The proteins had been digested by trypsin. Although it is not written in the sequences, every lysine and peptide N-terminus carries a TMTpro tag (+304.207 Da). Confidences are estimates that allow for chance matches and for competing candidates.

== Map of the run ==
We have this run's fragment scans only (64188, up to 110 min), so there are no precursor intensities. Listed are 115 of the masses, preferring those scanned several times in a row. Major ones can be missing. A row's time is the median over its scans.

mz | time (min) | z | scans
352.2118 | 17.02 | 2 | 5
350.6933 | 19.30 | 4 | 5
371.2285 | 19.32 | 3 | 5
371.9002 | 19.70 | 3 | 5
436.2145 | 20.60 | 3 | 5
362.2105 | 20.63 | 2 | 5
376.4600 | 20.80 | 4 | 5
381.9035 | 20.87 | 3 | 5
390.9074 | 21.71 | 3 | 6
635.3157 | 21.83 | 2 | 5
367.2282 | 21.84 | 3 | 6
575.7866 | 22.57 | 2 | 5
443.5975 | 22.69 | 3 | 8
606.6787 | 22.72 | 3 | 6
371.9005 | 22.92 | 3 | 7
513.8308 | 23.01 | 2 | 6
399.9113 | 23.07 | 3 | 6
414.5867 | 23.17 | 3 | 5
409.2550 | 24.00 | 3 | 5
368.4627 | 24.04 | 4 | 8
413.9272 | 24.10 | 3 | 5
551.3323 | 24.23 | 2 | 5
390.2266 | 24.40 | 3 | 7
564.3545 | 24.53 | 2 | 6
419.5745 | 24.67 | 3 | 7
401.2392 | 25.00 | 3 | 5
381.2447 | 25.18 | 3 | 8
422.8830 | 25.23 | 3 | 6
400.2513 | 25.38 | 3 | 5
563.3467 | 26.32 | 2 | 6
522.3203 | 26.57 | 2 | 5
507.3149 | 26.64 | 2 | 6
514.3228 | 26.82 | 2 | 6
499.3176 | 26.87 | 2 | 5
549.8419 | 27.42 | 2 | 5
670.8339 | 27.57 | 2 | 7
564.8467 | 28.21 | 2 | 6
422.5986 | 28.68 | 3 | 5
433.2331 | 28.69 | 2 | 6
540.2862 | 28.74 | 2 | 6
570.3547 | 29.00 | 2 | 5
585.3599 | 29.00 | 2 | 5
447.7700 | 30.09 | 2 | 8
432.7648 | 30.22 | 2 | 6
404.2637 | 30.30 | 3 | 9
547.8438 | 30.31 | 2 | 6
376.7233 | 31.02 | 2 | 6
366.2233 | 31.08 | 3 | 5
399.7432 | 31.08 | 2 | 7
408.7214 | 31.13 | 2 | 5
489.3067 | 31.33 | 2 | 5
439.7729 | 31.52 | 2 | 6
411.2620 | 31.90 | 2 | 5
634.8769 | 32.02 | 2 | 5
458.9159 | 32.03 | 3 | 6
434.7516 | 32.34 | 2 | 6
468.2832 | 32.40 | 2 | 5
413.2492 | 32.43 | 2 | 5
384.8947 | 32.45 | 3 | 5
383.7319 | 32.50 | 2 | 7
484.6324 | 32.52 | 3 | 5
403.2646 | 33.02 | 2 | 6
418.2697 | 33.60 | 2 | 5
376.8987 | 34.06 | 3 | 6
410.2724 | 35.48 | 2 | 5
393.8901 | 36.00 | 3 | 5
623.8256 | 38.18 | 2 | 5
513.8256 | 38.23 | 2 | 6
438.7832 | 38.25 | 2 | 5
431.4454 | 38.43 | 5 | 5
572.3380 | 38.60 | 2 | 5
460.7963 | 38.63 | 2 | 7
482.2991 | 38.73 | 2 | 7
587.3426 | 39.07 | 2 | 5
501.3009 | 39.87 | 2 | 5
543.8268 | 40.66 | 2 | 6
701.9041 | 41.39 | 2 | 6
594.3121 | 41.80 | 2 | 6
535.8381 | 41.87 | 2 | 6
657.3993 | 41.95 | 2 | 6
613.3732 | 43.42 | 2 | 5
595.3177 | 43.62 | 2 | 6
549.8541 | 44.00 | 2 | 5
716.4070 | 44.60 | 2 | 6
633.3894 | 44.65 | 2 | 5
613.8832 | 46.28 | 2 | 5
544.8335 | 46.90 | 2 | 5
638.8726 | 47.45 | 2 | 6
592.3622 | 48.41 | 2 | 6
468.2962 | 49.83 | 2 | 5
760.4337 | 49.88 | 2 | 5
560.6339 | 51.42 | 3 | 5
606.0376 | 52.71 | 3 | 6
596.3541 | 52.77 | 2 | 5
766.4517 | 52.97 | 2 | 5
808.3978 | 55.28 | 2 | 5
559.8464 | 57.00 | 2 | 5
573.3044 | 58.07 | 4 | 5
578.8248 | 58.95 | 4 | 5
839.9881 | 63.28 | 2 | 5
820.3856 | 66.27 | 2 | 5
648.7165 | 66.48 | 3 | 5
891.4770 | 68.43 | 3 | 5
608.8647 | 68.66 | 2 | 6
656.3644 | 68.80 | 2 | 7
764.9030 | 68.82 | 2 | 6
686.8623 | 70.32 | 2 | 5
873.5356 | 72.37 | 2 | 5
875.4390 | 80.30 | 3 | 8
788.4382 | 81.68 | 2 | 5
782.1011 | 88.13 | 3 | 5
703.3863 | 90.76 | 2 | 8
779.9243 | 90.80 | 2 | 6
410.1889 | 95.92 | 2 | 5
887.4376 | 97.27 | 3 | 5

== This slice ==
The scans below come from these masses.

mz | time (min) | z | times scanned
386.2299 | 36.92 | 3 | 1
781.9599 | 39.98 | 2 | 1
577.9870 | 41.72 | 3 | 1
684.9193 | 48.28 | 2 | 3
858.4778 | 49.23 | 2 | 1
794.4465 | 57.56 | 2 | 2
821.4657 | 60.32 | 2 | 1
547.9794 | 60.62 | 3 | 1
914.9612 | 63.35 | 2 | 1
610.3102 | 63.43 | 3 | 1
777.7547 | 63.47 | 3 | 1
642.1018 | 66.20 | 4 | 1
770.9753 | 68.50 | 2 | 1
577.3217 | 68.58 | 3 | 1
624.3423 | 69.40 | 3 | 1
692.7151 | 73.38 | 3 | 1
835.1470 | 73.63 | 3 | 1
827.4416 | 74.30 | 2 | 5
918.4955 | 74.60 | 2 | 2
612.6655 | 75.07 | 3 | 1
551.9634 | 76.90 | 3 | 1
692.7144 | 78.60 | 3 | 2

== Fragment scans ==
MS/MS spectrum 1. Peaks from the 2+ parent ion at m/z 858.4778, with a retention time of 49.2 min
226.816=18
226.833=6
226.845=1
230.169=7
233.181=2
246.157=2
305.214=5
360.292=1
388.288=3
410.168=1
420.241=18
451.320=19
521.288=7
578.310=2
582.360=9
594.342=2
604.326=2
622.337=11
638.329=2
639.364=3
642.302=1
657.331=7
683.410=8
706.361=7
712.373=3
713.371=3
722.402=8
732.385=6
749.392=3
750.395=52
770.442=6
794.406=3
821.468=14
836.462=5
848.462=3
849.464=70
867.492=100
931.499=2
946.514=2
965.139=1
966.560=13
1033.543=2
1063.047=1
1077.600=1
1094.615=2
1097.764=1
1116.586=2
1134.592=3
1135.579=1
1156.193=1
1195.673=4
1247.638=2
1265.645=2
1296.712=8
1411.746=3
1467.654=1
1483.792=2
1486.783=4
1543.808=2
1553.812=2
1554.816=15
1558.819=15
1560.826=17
Annotation:
- cleaved tag, 305.214
- b1+, 420.241
- y1+, 451.320
- b2+, 521.288
- y2+, 582.360
- a3+, 594.342
- b3-H2O+, 604.326
- b3+, 622.337
- y3+, 683.410
- a4+, 722.402
- b4-H2O+, 732.385
- b4+, 750.395
- y4+, 770.442
- a5+, 821.468
- b5+, 849.464
- y5+, 867.492
- b6+, 946.514
- y6+, 966.560
- b7+, 1033.543
- y7-NH3+, 1077.600
- y7+, 1094.615
- b8-H2O+, 1116.586
- b8+, 1134.592
- y8+, 1195.673
- b9-H2O+, 1247.638
- b9+, 1265.645
- y9+, 1296.712
Shortlist:
  DTTQVPSTMK, probability 0.99

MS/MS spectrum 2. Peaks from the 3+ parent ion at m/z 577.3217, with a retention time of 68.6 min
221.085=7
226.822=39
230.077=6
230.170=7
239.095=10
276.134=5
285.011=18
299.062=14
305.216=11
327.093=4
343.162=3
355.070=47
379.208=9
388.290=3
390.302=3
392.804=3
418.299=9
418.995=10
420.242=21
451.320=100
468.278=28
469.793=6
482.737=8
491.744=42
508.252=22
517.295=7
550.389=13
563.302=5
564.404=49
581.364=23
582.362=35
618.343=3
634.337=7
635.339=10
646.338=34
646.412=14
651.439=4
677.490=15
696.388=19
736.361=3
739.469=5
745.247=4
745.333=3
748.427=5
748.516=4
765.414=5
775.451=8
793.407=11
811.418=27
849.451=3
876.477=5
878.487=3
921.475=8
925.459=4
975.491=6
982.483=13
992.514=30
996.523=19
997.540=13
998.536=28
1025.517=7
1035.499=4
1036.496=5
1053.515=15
Annotation:
- cleaved tag, 305.216
- b1+, 420.242
- y1+, 451.320
- b2+, 517.295
- y2+, 582.362
- a3+, 618.343
- b3+, 646.338
- a4+, 765.414
- b4+, 793.407
- b6+, 1035.499
- b6+ 13C, 1036.496
Shortlist:
  DPEFQNIMK, probability 0.99
Further peaks fit a co-eluting peptide: YIDDNGALLK [z=3] - y2+ 564.404, b2+ 581.364, y3+ 677.490, b3+ 696.388, b4+ 811.418, b5+ 925.459, b6+ 982.483, b7+ 1053.515

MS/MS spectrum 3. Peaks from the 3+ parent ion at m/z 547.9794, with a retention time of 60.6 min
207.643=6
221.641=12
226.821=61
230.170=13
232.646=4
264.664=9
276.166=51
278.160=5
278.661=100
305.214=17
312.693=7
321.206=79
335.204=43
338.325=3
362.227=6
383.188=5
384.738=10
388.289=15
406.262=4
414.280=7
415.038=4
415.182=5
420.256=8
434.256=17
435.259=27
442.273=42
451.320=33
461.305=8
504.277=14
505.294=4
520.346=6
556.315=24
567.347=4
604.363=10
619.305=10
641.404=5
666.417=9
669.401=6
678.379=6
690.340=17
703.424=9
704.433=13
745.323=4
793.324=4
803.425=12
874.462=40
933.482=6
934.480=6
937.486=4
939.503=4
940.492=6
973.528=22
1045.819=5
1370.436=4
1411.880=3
Annotation:
- b1++, 221.641
- y2+, 276.166
- b2++, 278.661
- cleaved tag, 305.214
- b3++, 335.204
- b4++, 384.738
- a1+, 414.280
- internal ADID, 415.182
- b5++, 420.256
- b1+, 442.273
- y4+, 504.277
- b2+, 556.315
- y5+, 619.305
- a3+, 641.404
- b3+, 669.401
- y6+, 690.340
- y7+, 803.425
- y8+, 874.462
- y9+, 973.528
Shortlist:
  HNIVAIADIDTR, probability 0.99

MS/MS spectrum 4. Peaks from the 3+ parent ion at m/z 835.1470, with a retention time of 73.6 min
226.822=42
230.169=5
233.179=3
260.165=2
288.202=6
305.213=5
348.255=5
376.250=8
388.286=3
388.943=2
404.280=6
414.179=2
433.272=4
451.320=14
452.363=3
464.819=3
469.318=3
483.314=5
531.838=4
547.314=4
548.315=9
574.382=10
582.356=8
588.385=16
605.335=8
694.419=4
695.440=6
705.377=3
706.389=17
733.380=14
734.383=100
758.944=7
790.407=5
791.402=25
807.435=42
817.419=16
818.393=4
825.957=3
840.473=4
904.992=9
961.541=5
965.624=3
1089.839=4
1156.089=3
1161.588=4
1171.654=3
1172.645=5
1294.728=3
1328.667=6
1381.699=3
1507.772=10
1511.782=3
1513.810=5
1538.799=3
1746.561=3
Annotation:
- cleaved tag, 305.213
- b1+, 404.280
- y1+, 451.320
- b3++, 483.314
- b4++, 531.838
- y2+, 582.356
- b5++, 588.385
- b7++, 694.419
- y3+, 695.440
- b8++, 758.944
- b9++, 840.473
- b10++, 904.992
- b11++, 961.541
- b3+, 965.624
- y8+, 1328.667
- y10+, 1538.799
Shortlist:
  VKEPLPDEYELMK, probability 0.99

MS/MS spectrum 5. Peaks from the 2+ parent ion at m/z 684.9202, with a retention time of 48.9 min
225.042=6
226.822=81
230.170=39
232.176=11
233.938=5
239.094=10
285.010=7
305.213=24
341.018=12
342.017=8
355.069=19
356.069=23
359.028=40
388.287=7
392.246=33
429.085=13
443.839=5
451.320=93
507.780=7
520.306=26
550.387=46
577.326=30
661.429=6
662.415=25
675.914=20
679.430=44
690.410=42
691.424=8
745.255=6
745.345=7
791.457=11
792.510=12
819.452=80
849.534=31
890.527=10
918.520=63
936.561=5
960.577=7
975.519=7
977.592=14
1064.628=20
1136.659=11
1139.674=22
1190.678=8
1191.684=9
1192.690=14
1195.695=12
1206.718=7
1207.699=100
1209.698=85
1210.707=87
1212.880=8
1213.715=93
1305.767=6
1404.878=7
Annotation:
- cleaved tag, 305.213
- b1+, 392.246
- y1+, 451.320
- b2+, 520.306
- y2+, 550.387
- b3+, 577.326
- a4+, 662.415
- parent-H2O++, 675.914
- y3+, 679.430
- b4+, 690.410
- a5+, 791.457
- y4+, 792.510
- b5+, 819.452
- y5+, 849.534
- a6+, 890.527
- b6+, 918.520
- y6+, 977.592
Shortlist:
  SQGIEVK, probability 0.99

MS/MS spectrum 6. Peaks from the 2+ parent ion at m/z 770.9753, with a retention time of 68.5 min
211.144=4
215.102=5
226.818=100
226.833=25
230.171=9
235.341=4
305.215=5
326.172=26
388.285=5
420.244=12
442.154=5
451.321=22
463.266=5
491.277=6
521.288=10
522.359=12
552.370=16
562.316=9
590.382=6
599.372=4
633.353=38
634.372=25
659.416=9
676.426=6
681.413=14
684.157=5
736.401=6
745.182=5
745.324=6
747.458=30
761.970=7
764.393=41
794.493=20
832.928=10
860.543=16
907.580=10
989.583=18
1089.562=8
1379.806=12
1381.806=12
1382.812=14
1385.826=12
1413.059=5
Annotation:
- cleaved tag, 305.215
- b1+, 420.244
- y1+, 451.321
- b2+, 521.288
- y2+, 552.370
- b3+, 634.372
- y3+, 681.413
- b4+, 747.458
- parent-H2O++, 761.970
- y4+, 794.493
- b5+, 860.543
- y5+, 907.580
- b6+, 989.583
Shortlist:
  DTLILETK, probability 0.90
  DTIILETK, probability 0.05
The I/L forms fit the peaks equally well.

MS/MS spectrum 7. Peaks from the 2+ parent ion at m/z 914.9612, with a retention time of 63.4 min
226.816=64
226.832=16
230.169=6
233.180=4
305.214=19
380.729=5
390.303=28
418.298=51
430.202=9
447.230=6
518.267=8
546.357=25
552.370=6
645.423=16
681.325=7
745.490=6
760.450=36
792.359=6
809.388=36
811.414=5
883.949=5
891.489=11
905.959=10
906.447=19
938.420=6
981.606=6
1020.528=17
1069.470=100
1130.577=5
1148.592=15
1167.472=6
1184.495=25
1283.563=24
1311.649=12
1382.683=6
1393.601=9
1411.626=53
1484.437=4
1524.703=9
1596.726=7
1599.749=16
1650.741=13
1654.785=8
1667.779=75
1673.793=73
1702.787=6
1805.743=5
Annotation:
- cleaved tag, 305.214
- a1+, 390.303
- b1+, 418.298
- y4-NH3+, 430.202
- y4+, 447.230
- y5+, 518.267
- b2+, 546.357
- b3+, 645.423
- y6+, 681.325
- b4+, 760.450
- y7-NH3+, 792.359
- y7+, 809.388
- b5+, 891.489
- parent-H2O++, 905.959
- parent-NH3++, 906.447
- y8+, 938.420
- b6+, 1020.528
- y9+, 1069.470
- b7-H2O+, 1130.577
- b7+, 1148.592
- y10-NH3+, 1167.472
- y10+, 1184.495
- y11+, 1283.563
- b8+, 1311.649
- b9+, 1382.683
- y12-H2O+, 1393.601
- y12+, 1411.626
- b12+, 1654.785
Shortlist:
  IQVDMEQYANTGR, probability 0.99

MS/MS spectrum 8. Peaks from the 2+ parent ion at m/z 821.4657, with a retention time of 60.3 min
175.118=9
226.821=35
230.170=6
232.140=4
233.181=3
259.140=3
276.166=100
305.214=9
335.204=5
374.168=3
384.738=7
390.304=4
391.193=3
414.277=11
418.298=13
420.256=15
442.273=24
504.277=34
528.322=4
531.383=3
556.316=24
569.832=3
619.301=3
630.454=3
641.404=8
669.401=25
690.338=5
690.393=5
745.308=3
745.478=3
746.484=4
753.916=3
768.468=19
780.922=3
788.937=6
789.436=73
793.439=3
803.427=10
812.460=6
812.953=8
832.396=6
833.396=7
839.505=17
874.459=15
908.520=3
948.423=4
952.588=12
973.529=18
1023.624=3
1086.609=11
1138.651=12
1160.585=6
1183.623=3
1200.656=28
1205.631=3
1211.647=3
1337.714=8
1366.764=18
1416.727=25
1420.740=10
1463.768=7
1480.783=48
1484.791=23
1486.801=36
The same neutral mass as scan 3, at another charge and at about the same time. Recurring here: scan 3's b3+, y2+, y4+, y5+, y6+, y7+, y8+ and y9+.
Annotation:
- y1+, 175.118
- y2-NH3+, 259.140
- y2+, 276.166
- cleaved tag, 305.214
- y3-NH3+, 374.168
- y3+, 391.193
- a1+, 414.277
- b1+, 442.273
- y4+, 504.277
- a2+, 528.322
- b2+, 556.316
- b8++, 569.832
- y5+, 619.301
- a3+, 641.404
- b3+, 669.401
- y6+, 690.338
- b4+, 768.468
- y7+, 803.427
- parent-H2O++, 812.460
- parent-NH3++, 812.953
- b5+, 839.505
- y8+, 874.459
- b6+, 952.588
- y9+, 973.529
- b7+, 1023.624
- y10+, 1086.609
- b8+, 1138.651
- y11-NH3+, 1183.623
- y11+, 1200.656
- b10+, 1366.764
Shortlist:
  HNIVAIADIDTR, probability 0.99

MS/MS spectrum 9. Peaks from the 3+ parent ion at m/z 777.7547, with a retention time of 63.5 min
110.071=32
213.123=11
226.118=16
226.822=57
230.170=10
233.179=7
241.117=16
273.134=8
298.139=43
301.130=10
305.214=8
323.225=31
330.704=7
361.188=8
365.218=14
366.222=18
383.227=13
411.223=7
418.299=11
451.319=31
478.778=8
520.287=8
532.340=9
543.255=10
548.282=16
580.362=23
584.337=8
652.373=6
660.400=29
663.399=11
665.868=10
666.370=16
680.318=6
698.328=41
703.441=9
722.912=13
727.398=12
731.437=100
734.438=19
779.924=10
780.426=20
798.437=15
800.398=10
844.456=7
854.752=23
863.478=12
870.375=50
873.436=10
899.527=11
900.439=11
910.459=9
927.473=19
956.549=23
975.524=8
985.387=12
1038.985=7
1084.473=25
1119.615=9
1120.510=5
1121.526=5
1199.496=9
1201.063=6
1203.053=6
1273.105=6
Annotation:
- internal PAG, 226.118
- cleaved tag, 305.214
- b1+, 418.299
- y1+, 451.319
- b2+, 532.340
- y2+, 580.362
- b3+, 660.400
- y3-CH4SO+, 663.399
- a4+, 703.441
- y3+, 727.398
- b4+, 731.437
- y4-CH4SO+, 734.438
- y4-H2O+, 780.426
- y4+, 798.437
- y5-CH4SO+, 863.478
- b6+, 899.527
- y5-NH3+, 910.459
- y5+, 927.473
- b7+, 956.549
- b8+, 1119.615
Shortlist:
  LNQAPAGYATIEAM(+15.99)EK, probability 0.99

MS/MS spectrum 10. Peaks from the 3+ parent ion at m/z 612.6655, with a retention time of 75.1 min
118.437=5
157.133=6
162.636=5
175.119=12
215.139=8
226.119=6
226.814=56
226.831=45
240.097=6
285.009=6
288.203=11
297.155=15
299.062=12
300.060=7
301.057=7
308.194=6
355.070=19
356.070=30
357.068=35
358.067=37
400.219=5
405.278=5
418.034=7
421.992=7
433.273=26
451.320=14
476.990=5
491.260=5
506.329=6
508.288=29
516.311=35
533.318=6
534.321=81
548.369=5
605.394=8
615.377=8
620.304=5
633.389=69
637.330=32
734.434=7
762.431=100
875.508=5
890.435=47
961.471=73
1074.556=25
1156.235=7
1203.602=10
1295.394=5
Annotation:
- y1+, 175.119
- y2+, 288.203
- a2+, 405.278
- b2+, 433.273
- y4-NH3+, 491.260
- a3+, 506.329
- y4+, 508.288
- b3-H2O+, 516.311
- b3+, 534.321
- a4+, 605.394
- b4-H2O+, 615.377
- y5-NH3+, 620.304
- b4+, 633.389
- y5+, 637.330
- a5+, 734.434
- b5+, 762.431
- b6+, 875.508
- y8+, 890.435
- y9+, 961.471
- y10+, 1074.556
- y11+, 1203.602
Shortlist:
  GATVELAD(-18.01)GVEGYLR, probability 0.85
  anything else, probability 0.15

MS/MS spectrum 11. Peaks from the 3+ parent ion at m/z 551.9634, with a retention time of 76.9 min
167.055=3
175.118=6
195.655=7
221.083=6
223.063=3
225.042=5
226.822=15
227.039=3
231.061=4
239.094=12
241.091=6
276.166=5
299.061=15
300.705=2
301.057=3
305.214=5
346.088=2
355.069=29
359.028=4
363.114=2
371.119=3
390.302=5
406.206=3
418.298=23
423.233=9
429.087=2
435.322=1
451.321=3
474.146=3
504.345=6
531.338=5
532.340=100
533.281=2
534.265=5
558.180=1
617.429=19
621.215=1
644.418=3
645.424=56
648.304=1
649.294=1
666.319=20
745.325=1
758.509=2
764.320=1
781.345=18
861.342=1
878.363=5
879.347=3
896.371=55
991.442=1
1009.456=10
Annotation:
- y1+, 175.118
- internal DD, 231.061
- y2+, 276.166
- cleaved tag, 305.214
- internal DDN(+0.98), 346.088
- a1+, 390.302
- y3-NH3+, 406.206
- b1+, 418.298
- y3+, 423.233
- internal DDN(+0.98)Q, 474.146
- a2+, 504.345
- b2+, 532.340
- y4-H2O+, 533.281
- y4-NH3+, 534.265
- a3+, 617.429
- b3+, 645.424
- y5-H2O+, 648.304
- y5-NH3+, 649.294
- y5+, 666.319
- b4+, 758.509
- y6-NH3+, 764.320
- y6+, 781.345
- y7-H2O+, 878.363
- y7-NH3+, 879.347
- y7+, 896.371
- y8-H2O+, 991.442
- y8+, 1009.456
Shortlist:
  INLLDDN(+0.98)QFTR, probability 0.90
  INLLDDNQ(+0.98)FTR, probability 0.10
The site of the modification is ambiguous.

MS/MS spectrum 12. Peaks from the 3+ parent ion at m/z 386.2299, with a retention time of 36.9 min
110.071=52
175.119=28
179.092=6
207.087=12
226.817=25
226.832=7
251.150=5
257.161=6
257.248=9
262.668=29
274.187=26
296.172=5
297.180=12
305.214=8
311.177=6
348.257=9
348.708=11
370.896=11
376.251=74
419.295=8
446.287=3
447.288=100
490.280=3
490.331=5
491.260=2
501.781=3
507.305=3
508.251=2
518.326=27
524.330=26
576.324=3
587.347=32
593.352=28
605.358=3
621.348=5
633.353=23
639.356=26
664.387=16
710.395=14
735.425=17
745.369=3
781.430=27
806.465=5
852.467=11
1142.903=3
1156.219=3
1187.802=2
Annotation:
- imm. H, 110.071
- y1+, 175.119
- y2-NH3+, 257.161
- y4++, 262.668
- y2+, 274.187
- cleaved tag, 305.214
- y5-H2O++, 311.177
- a2+, 490.331
- y4-NH3+, 507.305
- b2+, 518.326
- y4+, 524.330
- a3+, 605.358
- y5-H2O+, 621.348
- b3+, 633.353
- y5+, 639.356
Shortlist:
  NVDLHVR, probability 0.45
  anything else, probability 0.55

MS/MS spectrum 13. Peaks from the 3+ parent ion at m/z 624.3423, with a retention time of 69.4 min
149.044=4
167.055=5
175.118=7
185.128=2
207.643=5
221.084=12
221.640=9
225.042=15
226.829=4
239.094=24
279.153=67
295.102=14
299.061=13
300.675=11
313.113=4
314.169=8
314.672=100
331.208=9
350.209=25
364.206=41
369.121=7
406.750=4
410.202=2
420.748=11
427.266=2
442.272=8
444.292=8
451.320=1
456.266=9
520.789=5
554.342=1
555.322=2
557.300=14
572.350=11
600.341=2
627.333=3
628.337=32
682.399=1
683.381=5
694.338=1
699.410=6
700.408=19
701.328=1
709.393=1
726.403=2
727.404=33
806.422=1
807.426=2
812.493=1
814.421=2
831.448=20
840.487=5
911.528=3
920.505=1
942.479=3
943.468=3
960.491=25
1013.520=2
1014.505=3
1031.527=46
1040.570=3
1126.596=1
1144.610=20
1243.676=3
Annotation:
- y1+, 175.118
- internal IA, 185.128
- b1++, 221.640
- b2++, 279.153
- internal IAE, 314.169
- b3++, 314.672
- y3+, 331.208
- b4++, 364.206
- b5++, 420.748
- y4-NH3+, 427.266
- b1+, 442.272
- y4+, 444.292
- b6++, 456.266
- b7++, 520.789
- y5-NH3+, 555.322
- b2+, 557.300
- y5+, 572.350
- a3+, 600.341
- b3+, 628.337
- y6-NH3+, 683.381
- a4+, 699.410
- y6+, 700.408
- b4-H2O+, 709.393
- b4+, 727.404
- a5+, 812.493
- y7-NH3+, 814.421
- y7+, 831.448
- b5+, 840.487
- b6+, 911.528
- y8-H2O+, 942.479
- y8-NH3+, 943.468
- y8+, 960.491
- y9-H2O+, 1013.520
- y9-NH3+, 1014.505
- y9+, 1031.527
- b7+, 1040.570
- y10-H2O+, 1126.596
- y10+, 1144.610
- y11+, 1243.676
Shortlist:
  HDAVIAEMQQLGVR, probability 0.99

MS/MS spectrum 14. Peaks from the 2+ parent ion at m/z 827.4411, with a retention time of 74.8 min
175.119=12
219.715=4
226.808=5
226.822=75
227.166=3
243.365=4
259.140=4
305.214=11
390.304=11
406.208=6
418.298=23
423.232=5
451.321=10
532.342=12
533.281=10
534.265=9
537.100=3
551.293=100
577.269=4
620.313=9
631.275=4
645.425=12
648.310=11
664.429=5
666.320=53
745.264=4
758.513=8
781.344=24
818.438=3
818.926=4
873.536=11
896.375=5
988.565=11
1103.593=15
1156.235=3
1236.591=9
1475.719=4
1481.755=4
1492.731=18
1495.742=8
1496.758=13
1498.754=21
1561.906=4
The same neutral mass as scan 11, in a different charge state, but 2 min earlier. Shared peaks include scan 11's b2+, b3+, b4+, y1+, y3+, y5+, y6+ and y7+.
Annotation:
- y1+, 175.119
- y2-NH3+, 259.140
- cleaved tag, 305.214
- a1+, 390.304
- y3-NH3+, 406.208
- b1+, 418.298
- y3+, 423.232
- b2+, 532.342
- y4-H2O+, 533.281
- y4-NH3+, 534.265
- y4+, 551.293
- b3+, 645.425
- y5-H2O+, 648.310
- y5+, 666.320
- b4+, 758.513
- y6+, 781.344
- parent-H2O++, 818.438
- parent-NH3++, 818.926
- b5+, 873.536
- y7+, 896.375
- b6+, 988.565
- b7+, 1103.593
- y10+, 1236.591
Shortlist:
  INLLDDN(+0.98)QFTR, probability 0.99

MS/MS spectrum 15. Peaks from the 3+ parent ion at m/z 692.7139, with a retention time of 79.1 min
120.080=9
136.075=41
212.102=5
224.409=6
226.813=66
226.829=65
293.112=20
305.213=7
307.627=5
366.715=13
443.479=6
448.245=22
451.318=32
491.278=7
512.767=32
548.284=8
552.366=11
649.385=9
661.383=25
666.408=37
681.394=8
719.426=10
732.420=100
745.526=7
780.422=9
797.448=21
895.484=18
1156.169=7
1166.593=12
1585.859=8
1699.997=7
Annotation:
- imm. Y, 136.075
- internal YE, 293.112
- cleaved tag, 305.213
- y1+, 451.318
- b2+, 491.278
- y2+, 552.366
- y3-NH3+, 649.385
- b4+, 661.383
- y3+, 666.408
- b5+, 732.420
- y4-NH3+, 780.422
- y4+, 797.448
- b6+, 895.484
- b9+, 1166.593
- y12+, 1585.859
Shortlist:
  GQ(+0.98)IGAYEAALMNTK, probability 0.95

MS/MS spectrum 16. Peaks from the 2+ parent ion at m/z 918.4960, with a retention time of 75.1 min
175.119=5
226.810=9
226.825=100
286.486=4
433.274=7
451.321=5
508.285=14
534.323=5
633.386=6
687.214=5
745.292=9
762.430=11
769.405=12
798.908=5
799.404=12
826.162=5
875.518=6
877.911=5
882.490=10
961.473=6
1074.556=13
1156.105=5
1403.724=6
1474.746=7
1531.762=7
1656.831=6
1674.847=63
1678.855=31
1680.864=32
The same neutral mass as scan 10, in a different charge state and at about the same time. Recurring here: that scan's b3+, b4+, b5+, b6+, y1+, y4+, y9+ and y10+.
Annotation:
- y1+, 175.119
- b2+, 433.274
- y4+, 508.285
- b3+, 534.323
- b4+, 633.386
- b5+, 762.430
- b6+, 875.518
- y9+, 961.473
- y10+, 1074.556
- y13+, 1403.724
- y14+, 1474.746
Shortlist:
  GATVELAD(-18.01)GVEGYLR, probability 0.55
  GATVELADGVE(-18.01)GYLR, probability 0.30
  anything else, probability 0.15
The site of the modification is ambiguous.

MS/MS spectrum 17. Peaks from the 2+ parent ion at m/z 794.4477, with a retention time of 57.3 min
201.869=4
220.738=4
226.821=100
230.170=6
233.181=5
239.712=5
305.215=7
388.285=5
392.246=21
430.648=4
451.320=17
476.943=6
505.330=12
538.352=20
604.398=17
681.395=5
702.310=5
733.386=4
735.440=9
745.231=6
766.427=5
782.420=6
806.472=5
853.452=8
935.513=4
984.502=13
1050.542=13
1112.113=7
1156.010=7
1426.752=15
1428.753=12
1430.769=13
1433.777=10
Annotation:
- cleaved tag, 305.215
- b1+, 392.246
- y1+, 451.320
- b2+, 505.330
- y2+, 538.352
- b3+, 604.398
- b4+, 735.440
- y4+, 782.420
- b5+, 806.472
- y5+, 853.452
- b6+, 935.513
- y6+, 984.502
- b7+, 1050.542
Shortlist:
  SIVMAEDSK, probability 0.99

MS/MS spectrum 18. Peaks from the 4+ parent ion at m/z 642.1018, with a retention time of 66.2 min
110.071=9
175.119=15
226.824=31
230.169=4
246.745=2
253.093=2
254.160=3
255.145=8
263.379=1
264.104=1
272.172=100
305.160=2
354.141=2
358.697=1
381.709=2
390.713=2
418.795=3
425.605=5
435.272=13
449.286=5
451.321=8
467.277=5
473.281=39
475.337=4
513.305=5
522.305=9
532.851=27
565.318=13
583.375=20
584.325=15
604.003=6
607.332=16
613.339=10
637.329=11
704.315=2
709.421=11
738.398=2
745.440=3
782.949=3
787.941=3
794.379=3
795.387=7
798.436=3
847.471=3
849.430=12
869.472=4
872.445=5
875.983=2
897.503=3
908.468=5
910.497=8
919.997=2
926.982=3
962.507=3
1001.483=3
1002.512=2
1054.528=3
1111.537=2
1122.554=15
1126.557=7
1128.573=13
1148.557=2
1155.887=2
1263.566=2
Annotation:
- imm. H, 110.071
- y1+, 175.119
- internal HD, 253.093
- y2-H2O+, 254.160
- y2-NH3+, 255.145
- y2+, 272.172
- internal DTH, 354.141
- b2++, 418.795
- b7+++, 473.281
- b3++, 475.337
- b8+++, 522.305
- b4++, 532.851
- b9+++, 565.318
- b5++, 583.375
- b10+++, 584.325
- b11+++, 613.339
- b7++, 709.421
- b8++, 782.949
- b9++, 847.471
- y8+, 872.445
- b10++, 875.983
- b11-H2O++, 910.497
- y9+, 1001.483
- y10+, 1148.557
Shortlist:
  VKIDTHDFEGSIEVDPR, probability 0.99

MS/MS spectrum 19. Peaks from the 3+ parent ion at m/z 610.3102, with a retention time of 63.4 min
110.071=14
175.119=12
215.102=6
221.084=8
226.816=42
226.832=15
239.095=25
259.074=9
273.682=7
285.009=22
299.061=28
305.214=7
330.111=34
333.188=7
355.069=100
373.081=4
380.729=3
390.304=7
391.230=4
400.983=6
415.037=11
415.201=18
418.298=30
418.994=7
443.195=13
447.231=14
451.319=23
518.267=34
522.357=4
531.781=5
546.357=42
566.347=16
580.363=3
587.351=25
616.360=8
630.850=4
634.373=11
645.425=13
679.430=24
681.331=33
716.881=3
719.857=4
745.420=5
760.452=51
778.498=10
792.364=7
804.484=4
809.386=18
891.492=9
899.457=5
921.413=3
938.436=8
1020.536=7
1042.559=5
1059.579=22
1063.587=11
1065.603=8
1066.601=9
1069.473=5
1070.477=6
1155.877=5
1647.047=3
The same neutral mass as scan 7, at another charge and at about the same time. Shared peaks include that scan's b5+, b6+, y4+, y5+, y6+, y7+, y8+ and y9+.
Annotation:
- y1+, 175.119
- cleaved tag, 305.214
- y3+, 333.188
- a1+, 390.304
- b1+, 418.298
- y4+, 447.231
- y5+, 518.267
- b2+, 546.357
- b3+, 645.425
- y6+, 681.331
- b4+, 760.452
- y7-NH3+, 792.364
- y7+, 809.386
- b5+, 891.492
- y8-NH3+, 921.413
- y8+, 938.436
- b6+, 1020.536
- y9+, 1069.473
- y9+ 13C, 1070.477
Shortlist:
  IQVDMEQYANTGR, probability 0.99

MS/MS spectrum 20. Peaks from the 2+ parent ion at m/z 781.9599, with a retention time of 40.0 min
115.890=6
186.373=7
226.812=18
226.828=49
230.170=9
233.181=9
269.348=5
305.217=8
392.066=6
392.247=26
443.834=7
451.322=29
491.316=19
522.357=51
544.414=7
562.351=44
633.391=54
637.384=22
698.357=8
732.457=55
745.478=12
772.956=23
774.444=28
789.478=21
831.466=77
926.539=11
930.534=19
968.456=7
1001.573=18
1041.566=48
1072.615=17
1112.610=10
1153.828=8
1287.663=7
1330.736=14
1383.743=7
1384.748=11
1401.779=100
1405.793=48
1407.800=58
Annotation:
- cleaved tag, 305.217
- b1+, 392.247
- y1+, 451.322
- b2+, 491.316
- y2+, 522.357
- b3+, 562.351
- b4+, 633.391
- y3+, 637.384
- b5+, 732.457
- parent-H2O++, 772.956
- y4+, 774.444
- b6+, 789.478
- y5+, 831.466
- b7+, 926.539
- y6+, 930.534
- y7+, 1001.573
- b8+, 1041.566
- y8+, 1072.615
- b9+, 1112.610
Shortlist:
  SVAAVGHDAK, probability 0.99

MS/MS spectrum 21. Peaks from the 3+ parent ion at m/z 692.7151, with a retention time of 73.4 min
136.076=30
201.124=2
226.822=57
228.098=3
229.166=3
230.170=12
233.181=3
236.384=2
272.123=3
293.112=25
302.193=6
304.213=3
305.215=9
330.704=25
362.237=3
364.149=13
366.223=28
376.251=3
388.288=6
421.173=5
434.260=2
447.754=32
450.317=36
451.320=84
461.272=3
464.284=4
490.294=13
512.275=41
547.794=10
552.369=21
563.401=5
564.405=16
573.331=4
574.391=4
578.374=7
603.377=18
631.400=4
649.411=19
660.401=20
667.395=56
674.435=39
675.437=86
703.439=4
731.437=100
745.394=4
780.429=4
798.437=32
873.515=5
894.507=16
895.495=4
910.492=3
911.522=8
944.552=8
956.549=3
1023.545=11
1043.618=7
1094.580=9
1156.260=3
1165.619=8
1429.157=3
Annotation:
- imm. Y, 136.076
- internal EAA, 272.123
- internal YE, 293.112
- cleaved tag, 305.215
- b1+, 362.237
- internal AYE, 364.149
- internal GAYE, 421.173
- y5-NH3++, 447.754
- y1+, 451.320
- b2+, 490.294
- y2+, 552.369
- b3+, 603.377
- b4+, 660.401
- y3+, 667.395
- a5+, 703.439
- b5+, 731.437
- y4-H2O+, 780.429
- y4+, 798.437
- b6+, 894.507
- y5+, 911.522
- b7+, 1023.545
- b8+, 1094.580
- b9+, 1165.619
Shortlist:
  GQIGAYEAALMN(+0.98)TK, probability 0.99

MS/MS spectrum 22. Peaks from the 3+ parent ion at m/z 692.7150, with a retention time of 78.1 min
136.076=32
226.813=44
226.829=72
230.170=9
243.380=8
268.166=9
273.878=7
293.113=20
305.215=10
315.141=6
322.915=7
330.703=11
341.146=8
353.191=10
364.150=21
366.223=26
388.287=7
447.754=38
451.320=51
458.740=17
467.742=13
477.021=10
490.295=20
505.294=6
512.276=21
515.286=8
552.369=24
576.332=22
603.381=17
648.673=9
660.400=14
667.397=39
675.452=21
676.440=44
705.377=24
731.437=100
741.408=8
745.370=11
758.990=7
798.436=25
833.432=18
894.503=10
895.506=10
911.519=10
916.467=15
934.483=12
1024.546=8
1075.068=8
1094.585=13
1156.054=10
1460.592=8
The same precursor as scan 21, but 5 min later. Recurring here: that scan's b5+, b6+, b8+, y1+, y2+, y3+, y4+ and y5+.
Annotation:
- imm. Y, 136.076
- internal YE, 293.113
- cleaved tag, 305.215
- internal AYE, 364.150
- y5-NH3++, 447.754
- y1+, 451.320
- b2+, 490.295
- y2+, 552.369
- b3+, 603.381
- b4+, 660.400
- y3+, 667.397
- b5+, 731.437
- y4+, 798.436
- b6+, 894.503
- b6+ 13C, 895.506
- y5+, 911.519
- b8+, 1094.585
Shortlist:
  GQIGAYEAALMN(+0.98)TK, probability 0.99

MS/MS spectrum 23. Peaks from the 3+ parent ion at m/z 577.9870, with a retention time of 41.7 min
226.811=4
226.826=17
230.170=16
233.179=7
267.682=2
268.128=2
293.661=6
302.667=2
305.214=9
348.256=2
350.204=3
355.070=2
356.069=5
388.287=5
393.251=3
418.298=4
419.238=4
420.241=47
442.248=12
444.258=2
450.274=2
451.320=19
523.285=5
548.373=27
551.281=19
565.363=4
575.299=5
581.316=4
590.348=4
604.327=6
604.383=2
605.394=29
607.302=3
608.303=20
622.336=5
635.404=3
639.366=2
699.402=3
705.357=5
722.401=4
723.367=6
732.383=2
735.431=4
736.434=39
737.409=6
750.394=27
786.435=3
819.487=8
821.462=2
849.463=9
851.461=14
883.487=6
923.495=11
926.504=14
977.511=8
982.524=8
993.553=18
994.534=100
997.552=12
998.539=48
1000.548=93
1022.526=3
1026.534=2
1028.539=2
Compared with scan 1, this peptide measures about 16.00 Da heavier. Recurring here: that scan's b1+, b3+, b4+, b5+ and y1+. Shifted by that mass: that scan's y3+ to 699.402, y4+ to 786.435, y5+ to 883.487.
Annotation:
- cleaved tag, 305.214
- y3++, 350.204
- b1+, 420.241
- y5++, 442.248
- y1+, 451.320
- b3-H2O+, 604.327
- b3+, 622.336
- y3-CH4SO+, 635.404
- y3+, 699.402
- a4+, 722.401
- b4-H2O+, 732.383
- b4+, 750.394
- y4+, 786.435
- y5-CH4SO+, 819.487
- b5+, 849.463
- y5+, 883.487
Shortlist:
  DTTQVPSTM(+15.99)K, probability 0.99

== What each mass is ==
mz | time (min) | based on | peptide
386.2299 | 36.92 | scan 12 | NVDLHVR (only a guess)
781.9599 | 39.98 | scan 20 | SVAAVGHDAK
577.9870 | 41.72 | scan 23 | DTTQVPSTM(+15.99)K
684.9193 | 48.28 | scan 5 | SQGIEVK
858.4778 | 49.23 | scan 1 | DTTQVPSTMK
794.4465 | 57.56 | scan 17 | SIVMAEDSK
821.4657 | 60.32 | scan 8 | HNIVAIADIDTR
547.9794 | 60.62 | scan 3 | HNIVAIADIDTR
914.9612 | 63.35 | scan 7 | IQVDMEQYANTGR
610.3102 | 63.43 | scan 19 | IQVDMEQYANTGR
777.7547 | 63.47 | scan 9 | LNQAPAGYATIEAM(+15.99)EK
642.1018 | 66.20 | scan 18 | VKIDTHDFEGSIEVDPR
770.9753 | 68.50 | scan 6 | DTLILETK
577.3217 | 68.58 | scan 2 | DPEFQNIMK
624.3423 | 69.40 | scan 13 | HDAVIAEMQQLGVR
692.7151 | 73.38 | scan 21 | GQIGAYEAALMN(+0.98)TK
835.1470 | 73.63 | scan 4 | VKEPLPDEYELMK
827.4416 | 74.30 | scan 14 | INLLDDN(+0.98)QFTR
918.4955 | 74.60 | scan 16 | GATVELAD(-18.01)GVEGYLR (site uncertain)
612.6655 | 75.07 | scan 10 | GATVELAD(-18.01)GVEGYLR
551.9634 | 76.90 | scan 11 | INLLDDN(+0.98)QFTR (site uncertain)
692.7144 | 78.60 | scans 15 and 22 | GQIGAYEAALMN(+0.98)TK